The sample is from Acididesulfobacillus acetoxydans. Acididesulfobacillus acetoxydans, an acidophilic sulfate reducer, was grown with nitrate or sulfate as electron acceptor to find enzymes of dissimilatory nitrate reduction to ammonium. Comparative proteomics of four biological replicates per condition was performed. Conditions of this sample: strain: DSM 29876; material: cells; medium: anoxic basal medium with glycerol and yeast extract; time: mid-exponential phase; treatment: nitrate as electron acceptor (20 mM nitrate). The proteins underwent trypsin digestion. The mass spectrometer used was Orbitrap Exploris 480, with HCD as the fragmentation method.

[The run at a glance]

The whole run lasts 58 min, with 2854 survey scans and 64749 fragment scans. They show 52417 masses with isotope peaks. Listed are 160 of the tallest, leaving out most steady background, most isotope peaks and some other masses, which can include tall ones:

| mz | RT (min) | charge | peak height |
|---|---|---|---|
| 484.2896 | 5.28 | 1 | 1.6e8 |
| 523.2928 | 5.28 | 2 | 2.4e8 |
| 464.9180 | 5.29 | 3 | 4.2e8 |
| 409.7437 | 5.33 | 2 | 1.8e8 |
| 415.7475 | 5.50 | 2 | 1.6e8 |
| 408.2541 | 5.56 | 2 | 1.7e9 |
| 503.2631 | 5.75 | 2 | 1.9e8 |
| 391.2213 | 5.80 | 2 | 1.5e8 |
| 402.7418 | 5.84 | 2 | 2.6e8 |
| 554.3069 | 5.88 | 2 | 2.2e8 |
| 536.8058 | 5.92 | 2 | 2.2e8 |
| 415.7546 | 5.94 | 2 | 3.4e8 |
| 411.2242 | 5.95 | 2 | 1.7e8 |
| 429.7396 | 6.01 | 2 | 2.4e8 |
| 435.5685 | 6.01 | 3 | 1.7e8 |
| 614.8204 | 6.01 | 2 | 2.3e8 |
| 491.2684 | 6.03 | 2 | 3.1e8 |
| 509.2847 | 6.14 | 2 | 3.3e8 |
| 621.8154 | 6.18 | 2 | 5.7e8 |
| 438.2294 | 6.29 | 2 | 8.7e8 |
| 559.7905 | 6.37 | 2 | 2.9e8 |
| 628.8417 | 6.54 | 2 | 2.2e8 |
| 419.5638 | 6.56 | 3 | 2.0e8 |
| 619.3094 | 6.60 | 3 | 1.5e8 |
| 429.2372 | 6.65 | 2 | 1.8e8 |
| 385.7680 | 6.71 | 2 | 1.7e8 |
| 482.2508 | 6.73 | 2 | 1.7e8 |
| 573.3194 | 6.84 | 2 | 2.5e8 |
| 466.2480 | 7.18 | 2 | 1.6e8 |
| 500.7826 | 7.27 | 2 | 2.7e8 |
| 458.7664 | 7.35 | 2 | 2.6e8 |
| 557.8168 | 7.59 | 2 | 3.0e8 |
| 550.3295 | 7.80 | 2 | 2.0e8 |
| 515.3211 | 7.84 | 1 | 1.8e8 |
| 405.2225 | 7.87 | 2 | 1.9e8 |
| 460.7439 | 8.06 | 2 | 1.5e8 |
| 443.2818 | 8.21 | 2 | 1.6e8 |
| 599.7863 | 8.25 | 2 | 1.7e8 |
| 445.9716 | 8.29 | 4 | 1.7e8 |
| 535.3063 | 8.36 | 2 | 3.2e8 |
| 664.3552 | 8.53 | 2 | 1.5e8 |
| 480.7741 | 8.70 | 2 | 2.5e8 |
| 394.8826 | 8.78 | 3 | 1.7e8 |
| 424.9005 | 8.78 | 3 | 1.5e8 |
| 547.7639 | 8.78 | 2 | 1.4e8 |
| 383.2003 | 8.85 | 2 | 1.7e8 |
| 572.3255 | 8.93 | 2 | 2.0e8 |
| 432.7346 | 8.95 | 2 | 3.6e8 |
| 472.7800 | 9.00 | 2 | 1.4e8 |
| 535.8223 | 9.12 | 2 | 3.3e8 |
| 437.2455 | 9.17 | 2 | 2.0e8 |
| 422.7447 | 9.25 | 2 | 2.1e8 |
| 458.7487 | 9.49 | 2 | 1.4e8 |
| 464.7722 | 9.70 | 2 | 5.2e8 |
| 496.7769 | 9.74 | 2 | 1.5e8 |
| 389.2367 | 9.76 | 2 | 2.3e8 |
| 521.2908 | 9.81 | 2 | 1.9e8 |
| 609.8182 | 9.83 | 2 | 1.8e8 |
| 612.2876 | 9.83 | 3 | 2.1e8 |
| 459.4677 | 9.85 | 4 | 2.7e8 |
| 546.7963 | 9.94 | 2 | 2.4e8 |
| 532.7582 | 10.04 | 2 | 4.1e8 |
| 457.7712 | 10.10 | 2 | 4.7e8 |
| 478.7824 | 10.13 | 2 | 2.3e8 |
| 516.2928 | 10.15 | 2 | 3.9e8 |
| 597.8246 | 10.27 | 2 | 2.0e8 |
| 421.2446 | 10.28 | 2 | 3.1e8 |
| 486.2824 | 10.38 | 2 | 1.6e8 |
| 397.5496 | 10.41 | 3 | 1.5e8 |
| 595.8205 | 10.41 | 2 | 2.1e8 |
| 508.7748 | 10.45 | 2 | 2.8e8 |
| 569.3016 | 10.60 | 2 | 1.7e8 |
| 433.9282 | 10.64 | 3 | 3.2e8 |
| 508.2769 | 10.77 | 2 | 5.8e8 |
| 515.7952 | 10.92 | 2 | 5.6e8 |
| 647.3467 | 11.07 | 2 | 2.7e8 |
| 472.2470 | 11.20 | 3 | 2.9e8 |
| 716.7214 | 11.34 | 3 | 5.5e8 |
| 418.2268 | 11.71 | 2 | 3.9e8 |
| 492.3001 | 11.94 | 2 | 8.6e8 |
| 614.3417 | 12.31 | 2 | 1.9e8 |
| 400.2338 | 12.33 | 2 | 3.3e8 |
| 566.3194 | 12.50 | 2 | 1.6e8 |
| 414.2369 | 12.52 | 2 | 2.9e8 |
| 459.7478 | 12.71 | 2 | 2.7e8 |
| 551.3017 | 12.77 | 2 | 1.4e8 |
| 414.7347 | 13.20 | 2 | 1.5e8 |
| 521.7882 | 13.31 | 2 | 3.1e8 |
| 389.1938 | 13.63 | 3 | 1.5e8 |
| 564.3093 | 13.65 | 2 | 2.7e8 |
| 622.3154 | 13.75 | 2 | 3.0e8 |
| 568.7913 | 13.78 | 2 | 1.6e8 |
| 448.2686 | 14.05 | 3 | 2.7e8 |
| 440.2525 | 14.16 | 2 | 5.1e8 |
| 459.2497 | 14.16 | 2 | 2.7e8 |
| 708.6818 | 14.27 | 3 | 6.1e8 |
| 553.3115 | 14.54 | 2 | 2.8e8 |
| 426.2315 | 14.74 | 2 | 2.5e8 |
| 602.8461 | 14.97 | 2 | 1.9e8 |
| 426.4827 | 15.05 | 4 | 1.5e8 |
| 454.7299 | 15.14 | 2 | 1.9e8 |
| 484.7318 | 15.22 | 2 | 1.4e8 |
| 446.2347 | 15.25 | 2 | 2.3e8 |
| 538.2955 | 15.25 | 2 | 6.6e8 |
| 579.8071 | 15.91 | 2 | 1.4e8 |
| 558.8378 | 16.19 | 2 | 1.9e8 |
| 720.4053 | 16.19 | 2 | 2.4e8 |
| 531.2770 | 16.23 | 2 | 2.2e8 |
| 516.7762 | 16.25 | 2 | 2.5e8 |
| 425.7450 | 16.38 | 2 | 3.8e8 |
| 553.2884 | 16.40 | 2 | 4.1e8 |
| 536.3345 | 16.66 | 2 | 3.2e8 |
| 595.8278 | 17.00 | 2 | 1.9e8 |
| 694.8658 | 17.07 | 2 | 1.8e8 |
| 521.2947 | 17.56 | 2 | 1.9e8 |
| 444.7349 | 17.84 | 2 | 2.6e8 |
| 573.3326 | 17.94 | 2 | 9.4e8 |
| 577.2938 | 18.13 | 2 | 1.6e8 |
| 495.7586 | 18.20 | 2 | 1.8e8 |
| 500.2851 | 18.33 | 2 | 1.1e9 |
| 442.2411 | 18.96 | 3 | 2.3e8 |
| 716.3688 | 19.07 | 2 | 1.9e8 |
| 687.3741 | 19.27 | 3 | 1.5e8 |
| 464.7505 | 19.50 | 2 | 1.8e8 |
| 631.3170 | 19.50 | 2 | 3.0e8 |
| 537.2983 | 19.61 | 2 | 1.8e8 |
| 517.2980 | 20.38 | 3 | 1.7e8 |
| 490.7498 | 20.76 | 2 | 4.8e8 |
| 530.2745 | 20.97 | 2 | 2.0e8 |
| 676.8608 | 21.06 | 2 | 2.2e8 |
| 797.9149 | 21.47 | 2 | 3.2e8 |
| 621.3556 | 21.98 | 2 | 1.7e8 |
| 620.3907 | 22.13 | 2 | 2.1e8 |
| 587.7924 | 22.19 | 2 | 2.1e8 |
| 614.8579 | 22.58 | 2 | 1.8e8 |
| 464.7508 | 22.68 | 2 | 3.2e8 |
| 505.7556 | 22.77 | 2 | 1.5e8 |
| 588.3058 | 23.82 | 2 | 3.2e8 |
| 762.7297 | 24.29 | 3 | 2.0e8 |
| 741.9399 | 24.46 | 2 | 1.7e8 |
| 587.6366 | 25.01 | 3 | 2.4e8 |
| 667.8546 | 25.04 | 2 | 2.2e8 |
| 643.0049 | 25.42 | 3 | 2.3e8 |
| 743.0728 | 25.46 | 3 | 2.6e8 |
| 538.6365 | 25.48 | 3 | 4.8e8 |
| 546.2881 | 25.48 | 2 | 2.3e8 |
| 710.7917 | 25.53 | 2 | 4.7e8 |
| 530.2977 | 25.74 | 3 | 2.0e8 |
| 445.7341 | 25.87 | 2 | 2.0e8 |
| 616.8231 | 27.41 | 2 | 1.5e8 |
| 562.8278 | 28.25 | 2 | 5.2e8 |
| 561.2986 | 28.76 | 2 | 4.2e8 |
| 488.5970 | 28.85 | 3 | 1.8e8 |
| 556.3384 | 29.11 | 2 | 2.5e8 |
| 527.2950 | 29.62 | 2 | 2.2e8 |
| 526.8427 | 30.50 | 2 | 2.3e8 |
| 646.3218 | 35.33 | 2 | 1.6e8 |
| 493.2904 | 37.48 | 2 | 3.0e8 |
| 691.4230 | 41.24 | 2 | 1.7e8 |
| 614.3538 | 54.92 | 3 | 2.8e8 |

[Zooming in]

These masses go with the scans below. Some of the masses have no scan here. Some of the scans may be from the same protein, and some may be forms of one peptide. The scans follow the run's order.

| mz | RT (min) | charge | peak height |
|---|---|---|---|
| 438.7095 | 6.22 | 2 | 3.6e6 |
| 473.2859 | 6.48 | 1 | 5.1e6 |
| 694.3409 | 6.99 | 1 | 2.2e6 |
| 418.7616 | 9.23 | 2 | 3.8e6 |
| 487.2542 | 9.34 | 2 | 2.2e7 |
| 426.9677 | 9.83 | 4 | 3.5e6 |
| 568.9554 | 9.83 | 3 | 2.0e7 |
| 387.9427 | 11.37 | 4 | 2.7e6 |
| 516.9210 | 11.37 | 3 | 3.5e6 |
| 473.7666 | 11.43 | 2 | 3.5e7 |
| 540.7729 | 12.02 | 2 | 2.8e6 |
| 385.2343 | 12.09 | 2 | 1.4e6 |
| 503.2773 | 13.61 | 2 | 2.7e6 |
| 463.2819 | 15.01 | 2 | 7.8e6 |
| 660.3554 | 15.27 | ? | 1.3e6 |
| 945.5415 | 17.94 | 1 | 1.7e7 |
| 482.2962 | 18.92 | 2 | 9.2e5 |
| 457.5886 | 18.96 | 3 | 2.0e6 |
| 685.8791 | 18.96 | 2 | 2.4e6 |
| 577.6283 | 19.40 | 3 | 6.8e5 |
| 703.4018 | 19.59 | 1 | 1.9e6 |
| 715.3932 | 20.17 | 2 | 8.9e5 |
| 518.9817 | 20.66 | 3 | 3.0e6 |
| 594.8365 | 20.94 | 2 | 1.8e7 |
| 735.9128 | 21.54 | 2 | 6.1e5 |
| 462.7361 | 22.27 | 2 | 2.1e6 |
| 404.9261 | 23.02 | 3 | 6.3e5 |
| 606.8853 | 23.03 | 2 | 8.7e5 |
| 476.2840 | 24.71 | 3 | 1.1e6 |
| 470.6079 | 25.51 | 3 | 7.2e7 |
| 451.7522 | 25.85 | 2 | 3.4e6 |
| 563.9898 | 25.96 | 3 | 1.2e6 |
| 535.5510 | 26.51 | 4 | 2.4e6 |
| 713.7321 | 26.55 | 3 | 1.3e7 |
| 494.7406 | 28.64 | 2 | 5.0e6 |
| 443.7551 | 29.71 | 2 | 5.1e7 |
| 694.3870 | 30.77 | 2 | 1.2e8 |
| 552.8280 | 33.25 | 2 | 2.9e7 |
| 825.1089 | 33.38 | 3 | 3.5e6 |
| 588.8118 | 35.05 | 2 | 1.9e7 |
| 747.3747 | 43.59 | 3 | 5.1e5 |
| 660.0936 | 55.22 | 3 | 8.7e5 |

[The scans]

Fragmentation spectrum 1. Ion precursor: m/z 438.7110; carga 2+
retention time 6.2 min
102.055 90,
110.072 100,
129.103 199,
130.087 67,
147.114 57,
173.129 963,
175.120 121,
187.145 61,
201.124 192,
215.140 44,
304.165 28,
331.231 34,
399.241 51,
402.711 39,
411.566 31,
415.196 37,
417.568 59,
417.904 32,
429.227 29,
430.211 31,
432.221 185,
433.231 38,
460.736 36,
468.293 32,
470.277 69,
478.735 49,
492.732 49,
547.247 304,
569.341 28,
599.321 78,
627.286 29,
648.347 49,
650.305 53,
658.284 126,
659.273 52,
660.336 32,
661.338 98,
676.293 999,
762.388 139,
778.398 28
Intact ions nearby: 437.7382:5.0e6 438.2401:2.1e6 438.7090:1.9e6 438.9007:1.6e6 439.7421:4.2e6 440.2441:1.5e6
Call: SLEDQER [very strong, 99%]
Matched peaks:
m/z 175.12: y1
m/z 304.17: y2
m/z 432.22: y3
m/z 547.25: y4
m/z 676.29: y5
m/z 201.12: b2
m/z 415.20: y3-NH3
m/z 658.28: y5-H2O
m/z 659.27: y5-NH3
m/z 173.13: a2
m/z 102.06: imm. E
Probable co-eluting peptide: RLEAEM(+15.99)THLAK, 3+, precursor 438.90. Ions: y1 147.11, y4 468.29, b4 470.28, y5 569.34, b5 599.32

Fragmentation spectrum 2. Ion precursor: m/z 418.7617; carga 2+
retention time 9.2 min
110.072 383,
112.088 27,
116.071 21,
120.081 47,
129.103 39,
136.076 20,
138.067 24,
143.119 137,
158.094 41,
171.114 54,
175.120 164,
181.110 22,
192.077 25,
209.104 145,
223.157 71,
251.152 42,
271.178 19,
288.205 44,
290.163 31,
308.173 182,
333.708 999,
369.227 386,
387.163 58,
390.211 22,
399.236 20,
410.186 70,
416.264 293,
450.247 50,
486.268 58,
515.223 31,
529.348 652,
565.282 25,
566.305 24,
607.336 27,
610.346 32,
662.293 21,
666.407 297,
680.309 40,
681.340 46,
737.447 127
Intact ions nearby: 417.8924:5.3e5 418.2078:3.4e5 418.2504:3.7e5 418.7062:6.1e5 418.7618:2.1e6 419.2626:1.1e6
Call: VAHIQLR [very strong, 99%]
Matched peaks:
m/z 175.12: y1
m/z 288.21: y2
m/z 416.26: y3
m/z 529.35: y4
m/z 666.41: y5
m/z 333.71: y5 2+
m/z 737.45: y6
m/z 369.23: y6 2+
m/z 171.11: b2
m/z 308.17: b3
m/z 158.09: y1-NH3
m/z 271.18: y2-NH3
m/z 399.24: y3-NH3
m/z 290.16: b3-H2O
m/z 143.12: a2
m/z 181.11: int AH-CO
m/z 209.10: int AH
m/z 223.16: int HI-CO
m/z 251.15: int HI
m/z 450.25: int AHIQ
m/z 110.07: imm. H
m/z 112.09: imm. R-NH3

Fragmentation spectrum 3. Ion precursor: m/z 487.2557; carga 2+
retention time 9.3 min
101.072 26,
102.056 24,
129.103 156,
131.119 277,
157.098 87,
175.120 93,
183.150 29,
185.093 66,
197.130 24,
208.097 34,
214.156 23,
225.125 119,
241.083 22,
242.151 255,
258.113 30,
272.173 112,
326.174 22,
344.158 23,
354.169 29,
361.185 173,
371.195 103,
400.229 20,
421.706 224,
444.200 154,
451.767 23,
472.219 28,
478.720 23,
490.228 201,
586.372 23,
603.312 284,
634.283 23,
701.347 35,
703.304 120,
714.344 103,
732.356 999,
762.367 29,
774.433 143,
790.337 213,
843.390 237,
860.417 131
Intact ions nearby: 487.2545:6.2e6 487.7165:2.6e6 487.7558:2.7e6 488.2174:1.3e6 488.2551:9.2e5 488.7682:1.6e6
Call: LQEIEGER [very strong, 99%]
Matched peaks:
m/z 175.12: y1
m/z 361.19: y3
m/z 490.23: y4
m/z 603.31: y5
m/z 732.36: y6
m/z 860.42: y7
m/z 242.15: b2
m/z 371.20: b3
m/z 344.16: y3-NH3
m/z 472.22: y4-H2O
m/z 714.34: y6-H2O
m/z 843.39: y7-NH3
m/z 421.71: y7-H2O 2+
m/z 225.13: b2-NH3
m/z 354.17: b3-NH3
m/z 214.16: a2
m/z 101.07: imm. Q
m/z 102.06: imm. E

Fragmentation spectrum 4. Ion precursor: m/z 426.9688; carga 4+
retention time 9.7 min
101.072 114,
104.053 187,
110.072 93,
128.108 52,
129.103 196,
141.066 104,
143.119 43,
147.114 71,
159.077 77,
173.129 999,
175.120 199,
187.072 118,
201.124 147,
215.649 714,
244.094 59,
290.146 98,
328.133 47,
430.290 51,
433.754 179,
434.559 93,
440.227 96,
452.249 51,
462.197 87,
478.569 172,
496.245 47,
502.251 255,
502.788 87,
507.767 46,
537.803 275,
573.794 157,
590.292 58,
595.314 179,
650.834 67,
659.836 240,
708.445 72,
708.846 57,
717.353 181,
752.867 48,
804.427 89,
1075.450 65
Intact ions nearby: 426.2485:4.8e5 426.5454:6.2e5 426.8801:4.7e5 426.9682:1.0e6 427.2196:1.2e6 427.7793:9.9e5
Call: TVADEDAHHLADVRR [very strong, 99%]
Matched peaks:
m/z 175.12: y1
m/z 430.29: y3
m/z 215.65: y3 2+
m/z 433.75: y7 2+
m/z 537.80: y9 2+
m/z 595.31: y10 2+
m/z 659.84: y11 2+
m/z 440.23: y11 3+
m/z 717.35: y12 2+
m/z 478.57: y12 3+
m/z 752.87: y13 2+
m/z 502.25: y13 3+
m/z 201.12: b2
m/z 650.83: y11-H2O 2+
m/z 708.85: y12-NH3 2+
m/z 173.13: a2
m/z 159.08: int AD-CO
m/z 187.07: int AD
m/z 110.07: imm. H

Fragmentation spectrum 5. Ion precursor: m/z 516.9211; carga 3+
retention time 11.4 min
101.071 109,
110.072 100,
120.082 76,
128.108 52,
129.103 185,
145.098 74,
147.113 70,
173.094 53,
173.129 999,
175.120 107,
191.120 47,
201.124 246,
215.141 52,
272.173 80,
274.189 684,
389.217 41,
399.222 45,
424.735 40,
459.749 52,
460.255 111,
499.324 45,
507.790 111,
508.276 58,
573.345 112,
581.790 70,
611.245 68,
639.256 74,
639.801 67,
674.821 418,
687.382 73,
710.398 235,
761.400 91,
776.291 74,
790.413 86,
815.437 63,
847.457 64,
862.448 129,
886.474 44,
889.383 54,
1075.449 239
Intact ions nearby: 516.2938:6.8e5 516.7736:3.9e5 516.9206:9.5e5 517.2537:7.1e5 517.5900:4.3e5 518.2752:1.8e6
Relative to scan 4, the neutral mass is about 156.10 Da lighter. Shared peaks include that scan's b2 and y1. Moved by the same mass, divided by the ion's charge: scan 4's y3 to 274.19 (y2 here), y9 2+ to 459.75 (y8 2+ here), y11 2+ to 581.79 (y10 2+ here), y13 2+ to 674.82 (y12 2+ here).
Call: TVADEDAHHLADVR [very strong, 99%]
Matched peaks:
m/z 175.12: y1
m/z 274.19: y2
m/z 389.22: y3
m/z 460.26: y4
m/z 573.35: y5
m/z 710.40: y6
m/z 847.46: y7
m/z 459.75: y8 2+
m/z 581.79: y10 2+
m/z 674.82: y12 2+
m/z 201.12: b2
m/z 173.13: a2
m/z 110.07: imm. H

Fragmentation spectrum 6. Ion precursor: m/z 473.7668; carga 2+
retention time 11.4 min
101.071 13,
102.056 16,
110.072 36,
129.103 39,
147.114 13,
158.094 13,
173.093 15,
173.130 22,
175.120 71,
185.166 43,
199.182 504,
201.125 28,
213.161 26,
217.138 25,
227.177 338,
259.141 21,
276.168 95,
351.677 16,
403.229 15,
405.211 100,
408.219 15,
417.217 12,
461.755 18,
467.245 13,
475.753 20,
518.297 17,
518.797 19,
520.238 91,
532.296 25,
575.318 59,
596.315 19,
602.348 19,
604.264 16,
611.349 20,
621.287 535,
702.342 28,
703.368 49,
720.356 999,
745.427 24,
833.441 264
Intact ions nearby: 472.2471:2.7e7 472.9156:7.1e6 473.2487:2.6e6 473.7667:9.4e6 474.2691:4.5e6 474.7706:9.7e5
Call: ILVTDETR [very strong, 99%]
Matched peaks:
m/z 175.12: y1
m/z 276.17: y2
m/z 405.21: y3
m/z 520.24: y4
m/z 621.29: y5
m/z 720.36: y6
m/z 833.44: y7
m/z 227.18: b2
m/z 158.09: y1-NH3
m/z 259.14: y2-NH3
m/z 604.26: y5-NH3
m/z 702.34: y6-H2O
m/z 351.68: y6-H2O 2+
m/z 408.22: y7-H2O 2+
m/z 199.18: a2
m/z 173.13: int VT-CO
m/z 185.17: int LV-CO
m/z 201.13: int VT
m/z 213.16: int LV
m/z 102.06: imm. E

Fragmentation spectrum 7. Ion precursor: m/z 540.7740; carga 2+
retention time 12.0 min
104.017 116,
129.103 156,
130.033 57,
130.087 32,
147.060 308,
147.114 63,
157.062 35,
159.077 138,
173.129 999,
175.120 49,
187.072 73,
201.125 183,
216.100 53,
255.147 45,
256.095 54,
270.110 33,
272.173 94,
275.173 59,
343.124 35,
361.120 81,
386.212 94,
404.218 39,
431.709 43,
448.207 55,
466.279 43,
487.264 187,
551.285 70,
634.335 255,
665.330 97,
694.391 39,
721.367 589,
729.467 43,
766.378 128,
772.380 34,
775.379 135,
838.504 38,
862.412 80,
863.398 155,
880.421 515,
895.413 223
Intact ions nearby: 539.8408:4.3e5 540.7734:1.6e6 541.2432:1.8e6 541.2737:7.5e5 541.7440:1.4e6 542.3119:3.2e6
Call: SINTNFEQK [very strong, 99%]
Matched peaks:
m/z 147.11: y1
m/z 275.17: y2
m/z 404.22: y3
m/z 551.29: y4
m/z 665.33: y5
m/z 766.38: y6
m/z 880.42: y7
m/z 201.13: b2
m/z 129.10: y1-H2O
m/z 130.09: y1-NH3
m/z 862.41: y7-H2O
m/z 863.40: y7-NH3
m/z 431.71: y7-H2O 2+
m/z 173.13: a2
m/z 216.10: int NT

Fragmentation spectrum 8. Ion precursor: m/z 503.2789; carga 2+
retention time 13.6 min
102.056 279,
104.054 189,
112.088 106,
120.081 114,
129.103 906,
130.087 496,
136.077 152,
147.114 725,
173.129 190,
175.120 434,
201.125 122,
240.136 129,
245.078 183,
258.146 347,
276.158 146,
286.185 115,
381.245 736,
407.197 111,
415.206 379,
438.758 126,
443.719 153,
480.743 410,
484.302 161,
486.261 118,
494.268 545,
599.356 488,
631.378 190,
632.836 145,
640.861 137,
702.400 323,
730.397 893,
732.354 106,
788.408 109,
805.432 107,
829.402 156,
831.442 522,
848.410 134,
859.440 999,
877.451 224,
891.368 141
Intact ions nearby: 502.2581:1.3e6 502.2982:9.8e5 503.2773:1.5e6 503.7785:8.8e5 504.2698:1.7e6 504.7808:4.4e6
Call: SIRELMEK [very strong, 99%]
Matched peaks:
m/z 147.11: y1
m/z 276.16: y2
m/z 407.20: y3
m/z 805.43: y6
m/z 201.13: b2
m/z 599.36: b5
m/z 730.40: b6
m/z 859.44: b7
m/z 129.10: y1-H2O
m/z 130.09: y1-NH3
m/z 258.15: y2-H2O
m/z 788.41: y6-NH3
m/z 173.13: a2
m/z 702.40: a6
m/z 831.44: a7
m/z 494.27: precursor-H2O 2+
m/z 102.06: imm. E
m/z 104.05: imm. M
m/z 112.09: imm. R-NH3

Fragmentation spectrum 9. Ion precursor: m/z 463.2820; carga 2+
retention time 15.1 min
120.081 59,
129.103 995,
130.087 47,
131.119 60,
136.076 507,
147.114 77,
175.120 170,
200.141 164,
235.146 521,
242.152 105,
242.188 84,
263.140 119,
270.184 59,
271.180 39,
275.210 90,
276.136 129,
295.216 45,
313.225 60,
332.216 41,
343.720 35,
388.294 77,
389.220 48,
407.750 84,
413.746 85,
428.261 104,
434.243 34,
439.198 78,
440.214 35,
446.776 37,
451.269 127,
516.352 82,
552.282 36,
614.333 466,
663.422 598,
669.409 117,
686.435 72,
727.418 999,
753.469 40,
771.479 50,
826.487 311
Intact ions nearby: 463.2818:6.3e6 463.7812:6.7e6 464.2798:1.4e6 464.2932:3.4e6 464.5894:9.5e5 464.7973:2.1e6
Call: VYFQLKK [very strong, 99%]
Matched peaks:
m/z 147.11: y1
m/z 275.21: y2
m/z 388.29: y3
m/z 516.35: y4
m/z 663.42: y5
m/z 332.22: y5 2+
m/z 826.49: y6
m/z 413.75: y6 2+
m/z 263.14: b2
m/z 129.10: y1-H2O
m/z 130.09: y1-NH3
m/z 235.15: a2
m/z 389.22: int FQL
m/z 439.20: int YFQ
m/z 552.28: int YFQL
m/z 120.08: imm. F
m/z 136.08: imm. Y

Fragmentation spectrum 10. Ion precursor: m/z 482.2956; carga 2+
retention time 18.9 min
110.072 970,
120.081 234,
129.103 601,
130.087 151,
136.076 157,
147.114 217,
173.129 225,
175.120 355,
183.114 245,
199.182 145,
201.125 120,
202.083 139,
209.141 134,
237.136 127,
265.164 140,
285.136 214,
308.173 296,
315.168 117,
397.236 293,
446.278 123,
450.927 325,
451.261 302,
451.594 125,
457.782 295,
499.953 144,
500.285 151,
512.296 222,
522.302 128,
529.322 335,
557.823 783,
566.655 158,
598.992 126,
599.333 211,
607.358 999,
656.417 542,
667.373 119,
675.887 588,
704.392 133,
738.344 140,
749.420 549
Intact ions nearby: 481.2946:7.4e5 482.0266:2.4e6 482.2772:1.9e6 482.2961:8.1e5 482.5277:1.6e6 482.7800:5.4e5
Call: IGHPIWLK [very strong, 98%]
Matched peaks:
m/z 147.11: y1
m/z 446.28: y3
m/z 656.42: y5
m/z 308.17: b3
m/z 704.39: b6
m/z 129.10: y1-H2O
m/z 130.09: y1-NH3
m/z 110.07: imm. H

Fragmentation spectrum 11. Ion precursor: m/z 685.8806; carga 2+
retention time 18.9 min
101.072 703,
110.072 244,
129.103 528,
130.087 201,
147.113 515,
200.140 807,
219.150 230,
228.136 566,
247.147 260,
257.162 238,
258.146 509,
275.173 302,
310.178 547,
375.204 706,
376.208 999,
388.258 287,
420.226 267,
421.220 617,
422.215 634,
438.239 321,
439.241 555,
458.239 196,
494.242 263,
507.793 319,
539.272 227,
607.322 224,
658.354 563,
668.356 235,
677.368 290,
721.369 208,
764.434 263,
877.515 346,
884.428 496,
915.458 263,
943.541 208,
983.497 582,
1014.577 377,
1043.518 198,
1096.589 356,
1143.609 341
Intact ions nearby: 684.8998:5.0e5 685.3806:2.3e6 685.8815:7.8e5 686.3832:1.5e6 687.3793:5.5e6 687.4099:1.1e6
Call: NLEHLNYVIQK [very strong, 99%]
Matched peaks:
m/z 147.11: y1
m/z 275.17: y2
m/z 388.26: y3
m/z 764.43: y6
m/z 877.52: y7
m/z 1014.58: y8
m/z 507.79: y8 2+
m/z 1143.61: y9
m/z 228.14: b2
m/z 494.24: b4
m/z 607.32: b5
m/z 721.37: b6
m/z 884.43: b7
m/z 983.50: b8
m/z 1096.59: b9
m/z 129.10: y1-H2O
m/z 130.09: y1-NH3
m/z 257.16: y2-H2O
m/z 258.15: y2-NH3
m/z 200.14: a2
m/z 677.37: precursor-NH3 2+
m/z 101.07: imm. Q
m/z 110.07: imm. H

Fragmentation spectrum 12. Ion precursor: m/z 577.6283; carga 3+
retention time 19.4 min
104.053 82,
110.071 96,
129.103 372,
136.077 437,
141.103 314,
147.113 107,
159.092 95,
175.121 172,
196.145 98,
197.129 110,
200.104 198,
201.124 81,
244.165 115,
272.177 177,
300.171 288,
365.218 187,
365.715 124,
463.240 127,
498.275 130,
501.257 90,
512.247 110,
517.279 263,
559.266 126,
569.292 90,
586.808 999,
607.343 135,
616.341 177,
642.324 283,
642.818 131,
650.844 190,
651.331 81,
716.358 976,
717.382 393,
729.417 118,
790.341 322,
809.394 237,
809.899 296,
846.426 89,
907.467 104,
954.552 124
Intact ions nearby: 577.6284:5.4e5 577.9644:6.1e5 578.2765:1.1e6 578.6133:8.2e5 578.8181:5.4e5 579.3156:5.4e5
Call: IWMQPGSESAEAIRR [strong, 90%]
Matched peaks:
m/z 175.12: y1
m/z 586.81: y11 2+
m/z 650.84: y12 2+
m/z 716.36: y13 2+
m/z 809.39: y14 2+
m/z 300.17: b2
m/z 559.27: b4
m/z 501.26: y9-NH3 2+
m/z 642.32: y12-NH3 2+
m/z 272.18: a2
m/z 104.05: imm. M
m/z 159.09: imm. W
m/z 809.90: y14 2+ isotope

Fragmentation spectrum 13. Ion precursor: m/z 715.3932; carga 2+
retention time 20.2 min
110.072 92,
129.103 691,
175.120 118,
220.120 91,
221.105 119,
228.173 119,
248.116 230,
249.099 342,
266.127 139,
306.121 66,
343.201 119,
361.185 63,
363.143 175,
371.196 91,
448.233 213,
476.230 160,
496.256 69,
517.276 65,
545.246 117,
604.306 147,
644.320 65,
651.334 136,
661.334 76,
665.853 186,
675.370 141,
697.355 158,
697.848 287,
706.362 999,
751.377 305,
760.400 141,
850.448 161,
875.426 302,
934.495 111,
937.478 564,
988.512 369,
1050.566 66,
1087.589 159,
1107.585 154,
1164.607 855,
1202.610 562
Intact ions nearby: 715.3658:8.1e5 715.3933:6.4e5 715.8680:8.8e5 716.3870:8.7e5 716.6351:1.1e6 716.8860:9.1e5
Call: VKDVLDVDRISGGG [very strong, 99%]
Matched peaks:
m/z 661.33: y7
m/z 760.40: y8
m/z 875.43: y9
m/z 988.51: y10
m/z 1087.59: y11
m/z 1202.61: y12
m/z 665.85: y13 2+
m/z 228.17: b2
m/z 343.20: b3

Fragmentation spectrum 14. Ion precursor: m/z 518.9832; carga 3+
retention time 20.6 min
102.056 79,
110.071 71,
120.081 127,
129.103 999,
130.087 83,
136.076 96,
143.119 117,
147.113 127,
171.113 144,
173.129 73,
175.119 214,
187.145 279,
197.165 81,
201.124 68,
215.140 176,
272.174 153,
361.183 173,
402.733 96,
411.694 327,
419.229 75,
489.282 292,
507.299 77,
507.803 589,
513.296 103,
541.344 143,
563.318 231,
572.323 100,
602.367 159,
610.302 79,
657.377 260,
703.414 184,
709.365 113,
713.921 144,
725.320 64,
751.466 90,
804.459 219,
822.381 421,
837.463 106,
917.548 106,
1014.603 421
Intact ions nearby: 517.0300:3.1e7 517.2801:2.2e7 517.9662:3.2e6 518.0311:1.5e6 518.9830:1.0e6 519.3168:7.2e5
Call: KLGLEPLTTLKADR [very strong, 99%]
Matched peaks:
m/z 175.12: y1
m/z 361.18: y3
m/z 489.28: y4
m/z 602.37: y5
m/z 703.41: y6
m/z 804.46: y7
m/z 402.73: y7 2+
m/z 917.55: y8
m/z 1014.60: y9
m/z 507.80: y9 2+
m/z 572.32: y10 2+
m/z 657.38: y12 2+
m/z 713.92: y13 2+
m/z 541.34: b5
m/z 751.47: b7
m/z 563.32: y10-H2O 2+
m/z 143.12: int LG-CO
m/z 171.11: int LG
m/z 187.15: int LT-CO
m/z 215.14: int LT
m/z 102.06: imm. E

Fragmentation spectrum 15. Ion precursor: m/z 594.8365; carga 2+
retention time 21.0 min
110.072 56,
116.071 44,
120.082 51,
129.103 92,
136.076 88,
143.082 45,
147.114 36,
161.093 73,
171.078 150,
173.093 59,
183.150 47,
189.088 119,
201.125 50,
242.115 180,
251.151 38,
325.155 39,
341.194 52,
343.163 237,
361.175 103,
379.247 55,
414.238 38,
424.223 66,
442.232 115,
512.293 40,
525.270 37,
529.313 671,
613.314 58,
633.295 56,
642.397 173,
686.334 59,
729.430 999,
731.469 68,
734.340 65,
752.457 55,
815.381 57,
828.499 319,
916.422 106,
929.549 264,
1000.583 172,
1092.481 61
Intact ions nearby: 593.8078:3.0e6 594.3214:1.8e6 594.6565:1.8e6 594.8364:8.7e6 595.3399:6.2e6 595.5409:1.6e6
Call: STATVSLPLSGR [very strong, 99%]
Matched peaks:
m/z 529.31: y5
m/z 642.40: y6
m/z 729.43: y7
m/z 828.50: y8
m/z 929.55: y9
m/z 1000.58: y10
m/z 189.09: b2
m/z 361.18: b4
m/z 171.08: b2-H2O
m/z 242.12: b3-H2O
m/z 343.16: b4-H2O
m/z 442.23: b5-H2O
m/z 161.09: a2
m/z 173.09: int TA
m/z 201.13: int TV
Probable co-eluting peptide: KHIPIYLTEDMVGHK, 3+, precursor 594.32. Ions: y1 147.11, y3 341.19, b3 379.25, y6 686.33, y7 815.38, y8 916.42

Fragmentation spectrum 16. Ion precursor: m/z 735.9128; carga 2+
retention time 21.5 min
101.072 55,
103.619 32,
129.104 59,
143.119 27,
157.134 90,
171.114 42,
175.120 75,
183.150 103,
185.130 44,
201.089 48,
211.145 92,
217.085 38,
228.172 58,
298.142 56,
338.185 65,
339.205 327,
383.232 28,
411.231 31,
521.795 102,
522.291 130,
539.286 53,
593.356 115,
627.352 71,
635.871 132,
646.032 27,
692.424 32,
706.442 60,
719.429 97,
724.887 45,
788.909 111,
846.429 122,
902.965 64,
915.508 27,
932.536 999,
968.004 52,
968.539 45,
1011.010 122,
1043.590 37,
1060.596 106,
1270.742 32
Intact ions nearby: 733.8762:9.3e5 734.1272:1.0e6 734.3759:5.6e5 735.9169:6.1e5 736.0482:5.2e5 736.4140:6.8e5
Call: AEPLQPELPAHLR [very strong, 99%]
Matched peaks:
m/z 175.12: y1
m/z 593.36: y5
m/z 706.44: y6
m/z 932.54: y8
m/z 1060.60: y9
m/z 1270.74: y11
m/z 635.87: y11 2+
m/z 201.09: b2
m/z 298.14: b3
m/z 411.23: b4
m/z 539.29: b5
m/z 915.51: y8-NH3
m/z 521.80: y9-H2O 2+
m/z 522.29: y9-NH3 2+
m/z 627.35: y11-NH3 2+
m/z 383.23: a4
m/z 183.15: int PL-CO
m/z 211.15: int PL
m/z 339.21: int PLQ
m/z 101.07: imm. Q

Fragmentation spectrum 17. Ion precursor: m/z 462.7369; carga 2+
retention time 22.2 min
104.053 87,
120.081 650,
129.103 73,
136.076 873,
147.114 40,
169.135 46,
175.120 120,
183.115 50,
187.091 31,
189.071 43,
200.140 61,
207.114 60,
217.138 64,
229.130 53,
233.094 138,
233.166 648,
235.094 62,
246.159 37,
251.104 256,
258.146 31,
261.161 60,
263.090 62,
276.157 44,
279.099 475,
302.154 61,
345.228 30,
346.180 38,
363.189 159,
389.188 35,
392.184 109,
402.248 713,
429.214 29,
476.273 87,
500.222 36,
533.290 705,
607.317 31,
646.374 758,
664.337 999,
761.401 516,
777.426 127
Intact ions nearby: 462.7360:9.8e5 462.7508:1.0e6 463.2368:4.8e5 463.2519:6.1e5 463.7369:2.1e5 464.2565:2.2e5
Call: YDLMGVAR [very strong, 99%]
Matched peaks:
m/z 175.12: y1
m/z 246.16: y2
m/z 345.23: y3
m/z 402.25: y4
m/z 533.29: y5
m/z 646.37: y6
m/z 761.40: y7
m/z 279.10: b2
m/z 392.18: b3
m/z 229.13: y2-NH3
m/z 251.10: a2
m/z 189.07: int MG
m/z 302.15: int LMG
m/z 104.05: imm. M
m/z 136.08: imm. Y
Probable co-eluting peptide: FIGMLSEK, 2+, precursor 462.75. Ions: y1 147.11, b2 261.16, y2 276.16, y3 363.19, y4 476.27, y5 607.32, y6 664.34, y7 777.43

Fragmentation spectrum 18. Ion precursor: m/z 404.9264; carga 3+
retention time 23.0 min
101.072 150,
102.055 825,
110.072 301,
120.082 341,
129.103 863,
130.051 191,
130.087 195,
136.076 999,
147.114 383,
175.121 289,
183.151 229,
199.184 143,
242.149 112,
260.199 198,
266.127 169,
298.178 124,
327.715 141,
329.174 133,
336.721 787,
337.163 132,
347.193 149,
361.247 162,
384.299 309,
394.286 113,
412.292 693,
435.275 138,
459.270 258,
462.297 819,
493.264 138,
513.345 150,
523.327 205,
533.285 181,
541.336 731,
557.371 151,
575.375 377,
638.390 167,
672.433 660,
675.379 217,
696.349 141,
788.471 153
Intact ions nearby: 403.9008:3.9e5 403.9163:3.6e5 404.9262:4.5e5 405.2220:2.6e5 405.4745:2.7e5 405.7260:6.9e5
Compared with scan 14, this peptide measures about 342.17 Da lighter. Shared peaks include scan 14's b5. Shifted by that mass: that scan's y4 to 147.11 (y1 here), y5 to 260.20 (y2 here), y6 to 361.25 (y3 here), y7 to 462.30 (y4 here), y8 to 575.38 (y5 here).
Call: KLGLEPLTTLK [very strong, 99%]
Matched peaks:
m/z 147.11: y1
m/z 260.20: y2
m/z 361.25: y3
m/z 462.30: y4
m/z 575.38: y5
m/z 672.43: y6
m/z 336.72: y6 2+
m/z 412.29: b4
m/z 541.34: b5
m/z 638.39: b6
m/z 129.10: y1-H2O
m/z 130.09: y1-NH3
m/z 557.37: y5-H2O
m/z 327.72: y6-H2O 2+
m/z 394.29: b4-H2O
m/z 523.33: b5-H2O
m/z 384.30: a4
m/z 513.35: a5
m/z 102.06: imm. E

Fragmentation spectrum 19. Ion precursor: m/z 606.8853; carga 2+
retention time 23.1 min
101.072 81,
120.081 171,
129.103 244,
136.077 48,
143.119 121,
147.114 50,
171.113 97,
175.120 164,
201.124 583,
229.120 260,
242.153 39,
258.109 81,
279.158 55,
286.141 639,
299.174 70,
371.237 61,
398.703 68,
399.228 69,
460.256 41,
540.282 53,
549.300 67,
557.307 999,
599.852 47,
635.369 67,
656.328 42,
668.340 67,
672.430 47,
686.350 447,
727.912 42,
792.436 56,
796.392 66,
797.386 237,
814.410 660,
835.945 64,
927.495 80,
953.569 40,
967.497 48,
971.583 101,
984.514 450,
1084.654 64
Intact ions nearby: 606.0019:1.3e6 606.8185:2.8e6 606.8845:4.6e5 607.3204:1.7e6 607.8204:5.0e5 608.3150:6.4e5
Call: KLGLEPLTTLK [strong, 90%]
Matched peaks:
m/z 147.11: y1
m/z 672.43: y6
m/z 971.58: y9
m/z 1084.65: y10
m/z 953.57: b9
m/z 129.10: y1-H2O

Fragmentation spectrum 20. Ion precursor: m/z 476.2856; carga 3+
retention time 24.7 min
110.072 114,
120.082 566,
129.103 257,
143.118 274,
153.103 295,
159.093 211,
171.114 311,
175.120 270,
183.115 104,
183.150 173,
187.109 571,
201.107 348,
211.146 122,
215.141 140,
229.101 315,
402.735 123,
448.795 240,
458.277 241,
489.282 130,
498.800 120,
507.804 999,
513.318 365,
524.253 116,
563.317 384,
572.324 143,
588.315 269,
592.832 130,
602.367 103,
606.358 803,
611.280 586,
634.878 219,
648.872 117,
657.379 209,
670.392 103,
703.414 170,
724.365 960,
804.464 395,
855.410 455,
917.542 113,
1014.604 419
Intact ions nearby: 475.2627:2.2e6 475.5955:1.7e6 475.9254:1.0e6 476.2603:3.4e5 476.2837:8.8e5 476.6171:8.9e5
Relative to scan 14, the neutral mass is about 128.09 Da lighter. Shared peaks include scan 14's y6, y7, y7 2+, y8, y9, y9 2+, y10 2+ and y12 2+.
Call: LGLEPLTTLKADR [very strong, 99%]
Matched peaks:
m/z 175.12: y1
m/z 489.28: y4
m/z 602.37: y5
m/z 703.41: y6
m/z 804.46: y7
m/z 402.74: y7 2+
m/z 917.54: y8
m/z 1014.60: y9
m/z 507.80: y9 2+
m/z 572.32: y10 2+
m/z 657.38: y12 2+
m/z 171.11: b2
m/z 498.80: y9-H2O 2+
m/z 563.32: y10-H2O 2+
m/z 648.87: y12-NH3 2+
m/z 153.10: b2-H2O
m/z 143.12: a2

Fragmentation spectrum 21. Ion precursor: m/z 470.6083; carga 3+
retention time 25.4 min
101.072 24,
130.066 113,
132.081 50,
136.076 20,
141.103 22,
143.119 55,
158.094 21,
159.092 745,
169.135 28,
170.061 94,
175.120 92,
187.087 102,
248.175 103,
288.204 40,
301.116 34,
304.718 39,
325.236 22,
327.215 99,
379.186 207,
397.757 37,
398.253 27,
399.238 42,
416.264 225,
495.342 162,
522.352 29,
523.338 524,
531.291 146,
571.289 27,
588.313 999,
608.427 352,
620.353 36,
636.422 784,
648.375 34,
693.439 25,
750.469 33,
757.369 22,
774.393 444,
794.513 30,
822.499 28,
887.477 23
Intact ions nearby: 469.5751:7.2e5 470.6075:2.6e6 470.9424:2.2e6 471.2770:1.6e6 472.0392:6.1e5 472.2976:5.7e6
Call: GIRPVLWGDQLR [very strong, 99%]
Matched peaks:
m/z 175.12: y1
m/z 288.20: y2
m/z 416.26: y3
m/z 531.29: y4
m/z 588.31: y5
m/z 774.39: y6
m/z 887.48: y7
m/z 620.35: y10 2+
m/z 327.22: b3
m/z 523.34: b5
m/z 636.42: b6
m/z 822.50: b7
m/z 158.09: y1-NH3
m/z 398.25: y3-H2O
m/z 399.24: y3-NH3
m/z 571.29: y5-NH3
m/z 757.37: y6-NH3
m/z 379.19: y6-NH3 2+
m/z 143.12: a2
m/z 495.34: a5
m/z 608.43: a6
m/z 301.12: int GDQ
m/z 101.07: imm. Q
m/z 159.09: imm. W

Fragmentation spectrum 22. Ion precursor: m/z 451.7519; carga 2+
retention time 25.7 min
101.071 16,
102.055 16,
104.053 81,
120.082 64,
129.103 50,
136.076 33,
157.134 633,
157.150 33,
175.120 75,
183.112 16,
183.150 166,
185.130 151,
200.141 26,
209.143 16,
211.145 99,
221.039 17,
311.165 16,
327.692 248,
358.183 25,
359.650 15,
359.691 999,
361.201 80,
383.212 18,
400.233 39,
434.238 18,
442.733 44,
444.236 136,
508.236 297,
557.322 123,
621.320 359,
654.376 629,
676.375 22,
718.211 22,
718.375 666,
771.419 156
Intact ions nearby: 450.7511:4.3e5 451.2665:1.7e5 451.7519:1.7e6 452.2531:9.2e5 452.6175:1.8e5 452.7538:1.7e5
Call: ALPLM(+15.99)WR [very strong, 99%]
Matched peaks:
m/z 175.12: y1
m/z 361.20: y2
m/z 508.24: y3
m/z 621.32: y4
m/z 311.17: y4 2+
m/z 718.38: y5
m/z 359.69: y5 2+
m/z 185.13: b2
m/z 444.24: y3-CH4SO
m/z 557.32: y4-CH4SO
m/z 654.38: y5-CH4SO
m/z 327.69: y5-CH4SO 2+
m/z 157.13: a2
m/z 183.15: int LP-CO
m/z 211.15: int LP
m/z 358.18: int PLM(+15.99)
m/z 104.05: imm. M

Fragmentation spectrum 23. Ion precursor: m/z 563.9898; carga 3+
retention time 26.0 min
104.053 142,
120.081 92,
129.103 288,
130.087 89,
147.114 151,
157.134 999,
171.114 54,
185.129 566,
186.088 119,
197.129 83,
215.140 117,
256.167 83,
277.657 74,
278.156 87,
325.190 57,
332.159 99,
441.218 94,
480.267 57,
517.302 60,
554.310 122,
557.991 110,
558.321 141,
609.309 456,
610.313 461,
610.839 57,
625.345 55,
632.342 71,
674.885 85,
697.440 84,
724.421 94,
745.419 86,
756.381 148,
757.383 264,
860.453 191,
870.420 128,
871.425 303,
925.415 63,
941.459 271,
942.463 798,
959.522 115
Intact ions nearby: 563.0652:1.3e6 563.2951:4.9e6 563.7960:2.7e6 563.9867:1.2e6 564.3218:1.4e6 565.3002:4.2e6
Call: EIVKELDRYIVGQK [moderate, 75%]; or none of these [very weak, 25%]
Matched peaks:
m/z 147.11: y1
m/z 610.84: y10 2+
m/z 674.89: y11 2+
m/z 724.42: y12 2+
m/z 129.10: y1-H2O
m/z 130.09: y1-NH3
m/z 215.14: a2
m/z 557.99: precursor-H2O 3+
m/z 558.32: precursor-NH3 3+
Probable co-eluting peptide: ALANFPAYMK, 2+, precursor 563.30. Ions: b2 185.13, b3 256.17, y2 278.16, y3 441.22, y5 609.31, y7 870.42, y8 941.46

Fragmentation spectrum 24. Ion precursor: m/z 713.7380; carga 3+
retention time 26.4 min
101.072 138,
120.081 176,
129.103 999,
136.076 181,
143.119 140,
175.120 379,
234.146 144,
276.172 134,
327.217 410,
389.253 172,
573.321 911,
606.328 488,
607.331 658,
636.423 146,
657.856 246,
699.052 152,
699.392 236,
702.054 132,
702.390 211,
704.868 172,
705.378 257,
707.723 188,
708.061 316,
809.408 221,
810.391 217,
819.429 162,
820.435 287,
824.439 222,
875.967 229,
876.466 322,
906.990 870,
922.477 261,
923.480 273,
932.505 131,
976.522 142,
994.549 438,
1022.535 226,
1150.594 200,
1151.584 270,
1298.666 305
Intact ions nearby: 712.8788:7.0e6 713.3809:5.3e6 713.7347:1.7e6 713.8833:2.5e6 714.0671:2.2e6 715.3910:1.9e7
Against scan 21, the neutral mass is about 729.39 Da heavier. Shared peaks include scan 21's b3, b6 and y1.
Call: GIRPVLWGDQLRETELTR [strong, 90%]
Matched peaks:
m/z 175.12: y1
m/z 276.17: y2
m/z 389.25: y3
m/z 573.32: y9 2+
m/z 906.99: y15 2+
m/z 327.22: b3
m/z 636.42: b6
m/z 994.55: b9
m/z 875.97: b15 2+
m/z 932.51: b16 2+
m/z 976.52: y16-NH3 2+
m/z 143.12: a2
m/z 707.72: precursor-H2O 3+
m/z 708.06: precursor-NH3 3+
m/z 101.07: imm. Q
m/z 876.47: b15 2+ isotope

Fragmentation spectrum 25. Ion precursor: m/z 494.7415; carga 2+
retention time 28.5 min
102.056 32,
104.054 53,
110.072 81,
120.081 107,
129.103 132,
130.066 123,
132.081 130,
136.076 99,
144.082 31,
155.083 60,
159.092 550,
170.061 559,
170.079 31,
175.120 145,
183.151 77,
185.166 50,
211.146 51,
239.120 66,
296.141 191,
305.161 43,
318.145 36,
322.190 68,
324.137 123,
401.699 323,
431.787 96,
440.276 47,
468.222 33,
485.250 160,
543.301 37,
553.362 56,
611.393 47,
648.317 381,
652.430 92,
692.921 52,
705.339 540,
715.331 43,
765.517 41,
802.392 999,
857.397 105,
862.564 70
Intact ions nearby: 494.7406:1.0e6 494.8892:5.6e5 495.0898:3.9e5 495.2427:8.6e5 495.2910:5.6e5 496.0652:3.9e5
Call: WPGYYFR [very strong, 99%]
Matched peaks:
m/z 175.12: y1
m/z 322.19: y2
m/z 485.25: y3
m/z 648.32: y4
m/z 705.34: y5
m/z 802.39: y6
m/z 401.70: y6 2+
m/z 305.16: y2-NH3
m/z 468.22: y3-NH3
m/z 155.08: int PG
m/z 318.15: int PGY
m/z 120.08: imm. F
m/z 136.08: imm. Y
m/z 159.09: imm. W
Probable co-eluting peptide: LVKEGFDIHPEVMIPLVIHKR, 5+, precursor 494.89. Ions: y3 440.28, y4 553.36, y5 652.43, y6 765.52, y7 862.56

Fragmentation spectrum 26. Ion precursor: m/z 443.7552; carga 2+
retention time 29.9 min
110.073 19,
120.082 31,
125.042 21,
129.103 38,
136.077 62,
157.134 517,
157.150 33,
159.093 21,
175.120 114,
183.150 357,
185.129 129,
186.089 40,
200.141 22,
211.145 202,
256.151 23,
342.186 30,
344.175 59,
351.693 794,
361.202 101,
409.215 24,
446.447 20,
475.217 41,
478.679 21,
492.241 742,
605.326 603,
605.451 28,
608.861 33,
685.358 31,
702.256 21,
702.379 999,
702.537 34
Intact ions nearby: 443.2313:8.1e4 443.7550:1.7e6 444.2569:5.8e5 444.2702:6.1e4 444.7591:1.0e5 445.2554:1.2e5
Compared with scan 22, this peptide measures about 15.99 Da lighter. The peaks in common include scan 22's b2, y1 and y2. Moved by the same mass, divided by the ion's charge: scan 22's y3 to 492.24, y4 to 605.33, y5 to 702.38, y5 2+ to 351.69.
Call: ALPLMWR [very strong, 99%]
Matched peaks:
m/z 175.12: y1
m/z 361.20: y2
m/z 492.24: y3
m/z 605.33: y4
m/z 702.38: y5
m/z 351.69: y5 2+
m/z 185.13: b2
m/z 344.18: y2-NH3
m/z 475.22: y3-NH3
m/z 685.36: y5-NH3
m/z 157.13: a2
m/z 183.15: int LP-CO
m/z 211.15: int LP
m/z 342.19: int PLM
m/z 159.09: imm. W

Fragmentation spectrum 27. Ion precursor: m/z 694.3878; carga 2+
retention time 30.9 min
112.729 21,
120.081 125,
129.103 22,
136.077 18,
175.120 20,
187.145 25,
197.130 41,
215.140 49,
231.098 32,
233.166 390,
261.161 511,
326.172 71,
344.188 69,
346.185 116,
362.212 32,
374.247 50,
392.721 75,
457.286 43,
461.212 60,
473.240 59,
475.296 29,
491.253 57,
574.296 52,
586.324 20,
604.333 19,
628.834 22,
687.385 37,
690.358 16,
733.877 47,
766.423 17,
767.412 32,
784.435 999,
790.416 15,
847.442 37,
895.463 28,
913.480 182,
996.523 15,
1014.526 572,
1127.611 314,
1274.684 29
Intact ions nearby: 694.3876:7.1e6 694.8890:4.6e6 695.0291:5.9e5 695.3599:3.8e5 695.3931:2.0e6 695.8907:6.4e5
Call: IFITEPLLDNGR [very strong, 99%]
Matched peaks:
m/z 175.12: y1
m/z 346.19: y3
m/z 461.21: y4
m/z 574.30: y5
m/z 687.39: y6
m/z 784.44: y7
m/z 392.72: y7 2+
m/z 913.48: y8
m/z 1014.53: y9
m/z 1127.61: y10
m/z 1274.68: y11
m/z 261.16: b2
m/z 374.25: b3
m/z 475.30: b4
m/z 604.33: b5
m/z 766.42: y7-H2O
m/z 767.41: y7-NH3
m/z 895.46: y8-H2O
m/z 996.52: y9-H2O
m/z 628.83: y11-H2O 2+
m/z 457.29: b4-H2O
m/z 586.32: b5-H2O
m/z 233.17: a2
m/z 187.15: int IT-CO
m/z 197.13: int IT-H2O
m/z 215.14: int IT
m/z 231.10: int TE
m/z 362.21: int FIT
m/z 491.25: int FITE
m/z 120.08: imm. F

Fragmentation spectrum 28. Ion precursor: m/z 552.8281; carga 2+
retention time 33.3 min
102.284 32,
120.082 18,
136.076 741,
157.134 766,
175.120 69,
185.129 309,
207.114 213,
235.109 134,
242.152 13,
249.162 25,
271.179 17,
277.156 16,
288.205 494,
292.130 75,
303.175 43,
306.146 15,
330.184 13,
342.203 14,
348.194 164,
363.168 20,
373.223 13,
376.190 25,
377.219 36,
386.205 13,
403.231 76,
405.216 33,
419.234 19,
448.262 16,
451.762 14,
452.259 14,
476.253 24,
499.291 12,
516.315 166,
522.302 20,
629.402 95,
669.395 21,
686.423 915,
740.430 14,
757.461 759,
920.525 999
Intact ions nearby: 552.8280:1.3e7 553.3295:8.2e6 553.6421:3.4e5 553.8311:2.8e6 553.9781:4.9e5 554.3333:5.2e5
Call: AIYAGLLDLR [very strong, 99%]
Matched peaks:
m/z 175.12: y1
m/z 288.21: y2
m/z 403.23: y3
m/z 516.32: y4
m/z 629.40: y5
m/z 686.42: y6
m/z 757.46: y7
m/z 920.53: y8
m/z 185.13: b2
m/z 348.19: b3
m/z 419.23: b4
m/z 476.25: b5
m/z 271.18: y2-NH3
m/z 386.21: y3-NH3
m/z 499.29: y4-NH3
m/z 669.40: y6-NH3
m/z 740.43: y7-NH3
m/z 451.76: y8-H2O 2+
m/z 330.18: b3-H2O
m/z 157.13: a2
m/z 207.11: int YA-CO
m/z 235.11: int YA
m/z 242.15: int AGL
m/z 249.16: int IY-CO
m/z 277.16: int IY
m/z 292.13: int YAG
m/z 342.20: int LLD
m/z 405.22: int IYAG
m/z 136.08: imm. Y
m/z 452.26: y8-H2O 2+ isotope

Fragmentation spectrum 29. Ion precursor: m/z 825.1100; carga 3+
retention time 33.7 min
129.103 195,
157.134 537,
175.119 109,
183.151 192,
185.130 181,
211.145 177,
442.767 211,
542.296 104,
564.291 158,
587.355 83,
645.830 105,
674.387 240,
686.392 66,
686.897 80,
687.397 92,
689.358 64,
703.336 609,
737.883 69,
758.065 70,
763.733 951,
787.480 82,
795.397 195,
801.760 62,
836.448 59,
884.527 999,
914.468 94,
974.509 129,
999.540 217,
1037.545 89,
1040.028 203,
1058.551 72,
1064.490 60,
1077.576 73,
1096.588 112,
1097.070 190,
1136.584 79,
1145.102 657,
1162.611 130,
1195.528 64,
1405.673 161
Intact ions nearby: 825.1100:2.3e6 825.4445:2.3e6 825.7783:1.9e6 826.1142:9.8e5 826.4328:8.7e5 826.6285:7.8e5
Compared with scan 26, this peptide measures about 1586.81 Da heavier. Recurring here: that scan's b2 and y1. Moved by the same mass, divided by the ion's charge: scan 26's y5 2+ to 1145.10 (y19 2+ here).
Call: ALPLMWREGEKYDPLSGELIR [very strong, 99%]
Matched peaks:
m/z 175.12: y1
m/z 587.36: y5
m/z 674.39: y6
m/z 787.48: y7
m/z 884.53: y8
m/z 442.77: y8 2+
m/z 1162.61: y10
m/z 974.51: y16 2+
m/z 1040.03: y17 2+
m/z 1145.10: y19 2+
m/z 763.73: y19 3+
m/z 185.13: b2
m/z 737.88: b12 2+
m/z 795.40: b13 2+
m/z 1136.58: y19-NH3 2+
m/z 157.13: a2
m/z 183.15: int LP-CO
m/z 211.15: int LP

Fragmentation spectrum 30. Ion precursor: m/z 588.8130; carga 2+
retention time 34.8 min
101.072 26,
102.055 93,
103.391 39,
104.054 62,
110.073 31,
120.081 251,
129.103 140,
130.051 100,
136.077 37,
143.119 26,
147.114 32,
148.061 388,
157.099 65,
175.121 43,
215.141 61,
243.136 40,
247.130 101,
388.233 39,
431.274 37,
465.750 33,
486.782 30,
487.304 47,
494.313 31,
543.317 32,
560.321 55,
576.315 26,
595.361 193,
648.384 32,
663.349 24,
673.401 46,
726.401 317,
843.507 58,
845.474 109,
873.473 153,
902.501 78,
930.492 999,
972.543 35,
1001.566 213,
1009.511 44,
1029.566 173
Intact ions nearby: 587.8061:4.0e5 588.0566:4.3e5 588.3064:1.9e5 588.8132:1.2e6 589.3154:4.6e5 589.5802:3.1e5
Call: RPIIDMFGVE [very strong, 99%]
Matched peaks:
m/z 148.06: y1
m/z 247.13: y2
m/z 595.36: b5
m/z 726.40: b6
m/z 873.47: b7
m/z 930.49: b8
m/z 465.75: b8 2+
m/z 1029.57: b9
m/z 130.05: y1-H2O
m/z 845.47: a7
m/z 902.50: a8
m/z 1001.57: a9
m/z 129.10: int GV-CO
m/z 157.10: int GV
m/z 102.06: imm. E
m/z 104.05: imm. M
m/z 120.08: imm. F
Probable co-eluting peptide: EILRPGMTELELEGLLEGKAR, 4+, precursor 589.33. Ions: y1 175.12, b2 243.14, y4 431.27, y5 560.32, y6 673.40, y8 843.51

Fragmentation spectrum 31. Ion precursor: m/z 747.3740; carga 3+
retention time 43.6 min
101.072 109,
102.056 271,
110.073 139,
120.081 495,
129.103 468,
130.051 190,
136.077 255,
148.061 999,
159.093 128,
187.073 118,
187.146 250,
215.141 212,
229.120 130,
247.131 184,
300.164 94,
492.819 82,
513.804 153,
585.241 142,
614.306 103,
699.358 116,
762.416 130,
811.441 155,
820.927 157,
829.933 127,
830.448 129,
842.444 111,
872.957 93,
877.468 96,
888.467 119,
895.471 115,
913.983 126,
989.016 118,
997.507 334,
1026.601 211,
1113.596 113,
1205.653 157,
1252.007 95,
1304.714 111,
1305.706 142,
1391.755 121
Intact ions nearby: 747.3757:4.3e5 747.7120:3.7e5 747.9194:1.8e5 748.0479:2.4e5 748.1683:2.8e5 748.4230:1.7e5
Relative to scan 30, the neutral mass is about 1063.49 Da heavier. Recurring here: that scan's y1 and y2. Shifted by that mass, divided by the ion's charge: scan 30's b8 2+ to 997.51 (b17 2+ here).
Call: ETGEWSVFKRPIIDMFGVE [weak, 60%]; or none of these [weak, 40%]
Matched peaks:
m/z 148.06: y1
m/z 247.13: y2
m/z 1304.71: y11
m/z 829.93: b14 2+
m/z 895.47: b15 2+
m/z 997.51: b17 2+
m/z 130.05: y1-H2O
m/z 229.12: y2-H2O
m/z 585.24: b5-H2O
m/z 820.93: b14-H2O 2+
m/z 102.06: a1
m/z 187.07: int GE
m/z 120.08: imm. F
m/z 159.09: imm. W
m/z 1305.71: y11 isotope

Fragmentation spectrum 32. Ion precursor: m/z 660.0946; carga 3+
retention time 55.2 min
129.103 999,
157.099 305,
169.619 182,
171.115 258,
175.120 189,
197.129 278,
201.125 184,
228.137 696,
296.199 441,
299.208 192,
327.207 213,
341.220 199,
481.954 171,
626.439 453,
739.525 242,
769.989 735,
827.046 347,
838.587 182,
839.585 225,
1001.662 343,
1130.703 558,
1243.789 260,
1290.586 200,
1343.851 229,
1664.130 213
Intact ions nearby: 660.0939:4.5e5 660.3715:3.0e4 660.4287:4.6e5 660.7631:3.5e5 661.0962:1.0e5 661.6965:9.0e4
Call: GVAVLPVVLEYVLPLLKR [very strong, 99%]
Matched peaks:
m/z 175.12: y1
m/z 626.44: y5
m/z 739.53: y6
m/z 838.59: y7
m/z 1001.66: y8
m/z 1130.70: y9
m/z 1243.79: y10
m/z 769.99: y13 2+
m/z 157.10: b2
m/z 228.14: b3
m/z 327.21: b4
m/z 129.10: a2
m/z 171.12: int VA
m/z 197.13: int PV
m/z 296.20: int PVV

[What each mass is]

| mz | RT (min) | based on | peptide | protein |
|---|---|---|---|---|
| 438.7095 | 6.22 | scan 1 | SLEDQER | GTP diphosphokinase (A0A8S0XXG4) |
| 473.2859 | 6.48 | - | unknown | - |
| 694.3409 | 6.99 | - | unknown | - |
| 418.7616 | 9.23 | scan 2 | VAHIQLR | GTP diphosphokinase (A0A8S0XXG4) |
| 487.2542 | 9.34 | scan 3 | LQEIEGER | CoA binding domain protein (A0A8S0Y2W5) |
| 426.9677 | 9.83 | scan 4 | TVADEDAHHLADVRR | glycerol-3-phosphate dehydrogenase (A0A8S0W2E3) |
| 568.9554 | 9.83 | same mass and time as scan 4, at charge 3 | TVADEDAHHLADVRR | glycerol-3-phosphate dehydrogenase (A0A8S0W2E3) |
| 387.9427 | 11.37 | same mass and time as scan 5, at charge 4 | TVADEDAHHLADVR | glycerol-3-phosphate dehydrogenase (A0A8S0W2E3) |
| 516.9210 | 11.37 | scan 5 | TVADEDAHHLADVR | glycerol-3-phosphate dehydrogenase (A0A8S0W2E3) |
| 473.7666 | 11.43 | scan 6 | ILVTDETR | 5TM C-terminal transporter carbon starvation CstA (A0A8S0W7A3) |
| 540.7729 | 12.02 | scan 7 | SINTNFEQK | GTP diphosphokinase (A0A8S0XXG4) |
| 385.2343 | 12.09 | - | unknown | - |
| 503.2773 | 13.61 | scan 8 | SIRELMEK | GTP diphosphokinase (A0A8S0XXG4) |
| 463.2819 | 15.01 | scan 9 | VYFQLKK | CoA binding domain protein (A0A8S0Y2W5) |
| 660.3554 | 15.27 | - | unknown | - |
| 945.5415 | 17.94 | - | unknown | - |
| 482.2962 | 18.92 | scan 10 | IGHPIWLK | Periplasmic binding protein domain (A0A8S0WXK9) |
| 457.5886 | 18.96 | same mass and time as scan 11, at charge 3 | NLEHLNYVIQK | GTP diphosphokinase (A0A8S0XXG4) |
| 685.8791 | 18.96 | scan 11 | NLEHLNYVIQK | GTP diphosphokinase (A0A8S0XXG4) |
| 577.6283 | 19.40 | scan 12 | IWMQPGSESAEAIRR | CoA binding domain protein (A0A8S0Y2W5) |
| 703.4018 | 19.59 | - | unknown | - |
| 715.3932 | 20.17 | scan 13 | VKDVLDVDRISGGG | GTP diphosphokinase (A0A8S0XXG4) |
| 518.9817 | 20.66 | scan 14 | KLGLEPLTTLKADR | GTP diphosphokinase (A0A8S0XXG4) |
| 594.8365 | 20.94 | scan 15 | STATVSLPLSGR | 5TM C-terminal transporter carbon starvation CstA (A0A8S0W7A3) |
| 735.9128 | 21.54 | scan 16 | AEPLQPELPAHLR | glycerol-3-phosphate dehydrogenase (A0A8S0W2E3) |
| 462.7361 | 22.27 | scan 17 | YDLMGVAR | Adenylyl-sulfate reductase (A0A8S0XAH9) |
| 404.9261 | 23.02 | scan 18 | KLGLEPLTTLK | GTP diphosphokinase (A0A8S0XXG4) |
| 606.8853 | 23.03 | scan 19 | KLGLEPLTTLK | GTP diphosphokinase (A0A8S0XXG4) |
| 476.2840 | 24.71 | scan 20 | LGLEPLTTLKADR | GTP diphosphokinase (A0A8S0XXG4) |
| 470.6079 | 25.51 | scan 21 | GIRPVLWGDQLR | glycerol-3-phosphate dehydrogenase (A0A8S0W2E3) |
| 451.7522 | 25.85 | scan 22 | ALPLM(+15.99)WR | glycerol-3-phosphate dehydrogenase (A0A8S0W2E3) |
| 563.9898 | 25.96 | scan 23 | EIVKELDRYIVGQK (uncertain) | hslU, if the peptide is right |
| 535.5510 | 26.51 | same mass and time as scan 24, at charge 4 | GIRPVLWGDQLRETELTR | glycerol-3-phosphate dehydrogenase (A0A8S0W2E3) |
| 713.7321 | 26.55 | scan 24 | GIRPVLWGDQLRETELTR | glycerol-3-phosphate dehydrogenase (A0A8S0W2E3) |
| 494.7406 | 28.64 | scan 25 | WPGYYFR | Adenylyl-sulfate reductase (A0A8S0XAH9) |
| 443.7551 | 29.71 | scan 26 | ALPLMWR | glycerol-3-phosphate dehydrogenase (A0A8S0W2E3) |
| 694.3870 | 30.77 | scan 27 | IFITEPLLDNGR | Adenylyl-sulfate reductase (A0A8S0XAH9) |
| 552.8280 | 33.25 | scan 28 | AIYAGLLDLR | glycerol-3-phosphate dehydrogenase (A0A8S0W2E3) |
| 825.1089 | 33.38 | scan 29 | ALPLMWREGEKYDPLSGELIR | glycerol-3-phosphate dehydrogenase (A0A8S0W2E3) |
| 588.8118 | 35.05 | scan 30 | RPIIDMFGVE | Adenylyl-sulfate reductase (A0A8S0XAH9) |
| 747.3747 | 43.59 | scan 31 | ETGEWSVFKRPIIDMFGVE (uncertain) | Adenylyl-sulfate reductase (A0A8S0XAH9), if the peptide is right |
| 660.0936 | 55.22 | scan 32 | GVAVLPVVLEYVLPLLKR | rsmG |

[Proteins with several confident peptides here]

- Scans 1, 2, 7, 8, 11, 13, 14, 18, 19 and 20: 9 peptides of GTP diphosphokinase (DEACI_2374, A0A8S0XXG4). These scans cover residues 2-9, 346-354, 496-509, 623-629, 684-690, 695-705 and 709-722 of its 722 residues.
- Scans 3, 9 and 12: 3 peptides of CoA binding domain protein (DEACI_1961, A0A8S0Y2W5). These scans cover residues 30-36, 48-55 and 94-108 of its 132 residues.
- Scans 4, 5, 16, 21, 22, 24, 26, 28 and 29: 8 peptides of glycerol-3-phosphate dehydrogenase (DEACI_1301, A0A8S0W2E3). These scans cover residues 390-402, 456-470, 488-508 and 516-543 of its 549 residues.
- Scans 6 and 15: 2 peptides of 5TM C-terminal transporter carbon starvation CstA (DEACI_1102, A0A8S0W7A3). These scans cover residues 29-36 and 592-603 of its 603 residues.
- Scans 17, 25, 27 and 30: 4 peptides of Adenylyl-sulfate reductase (DEACI_0465, A0A8S0XAH9). These scans cover residues 84-91, 160-171, 583-589 and 620-629 of its 629 residues. Scan 31 may belong here too.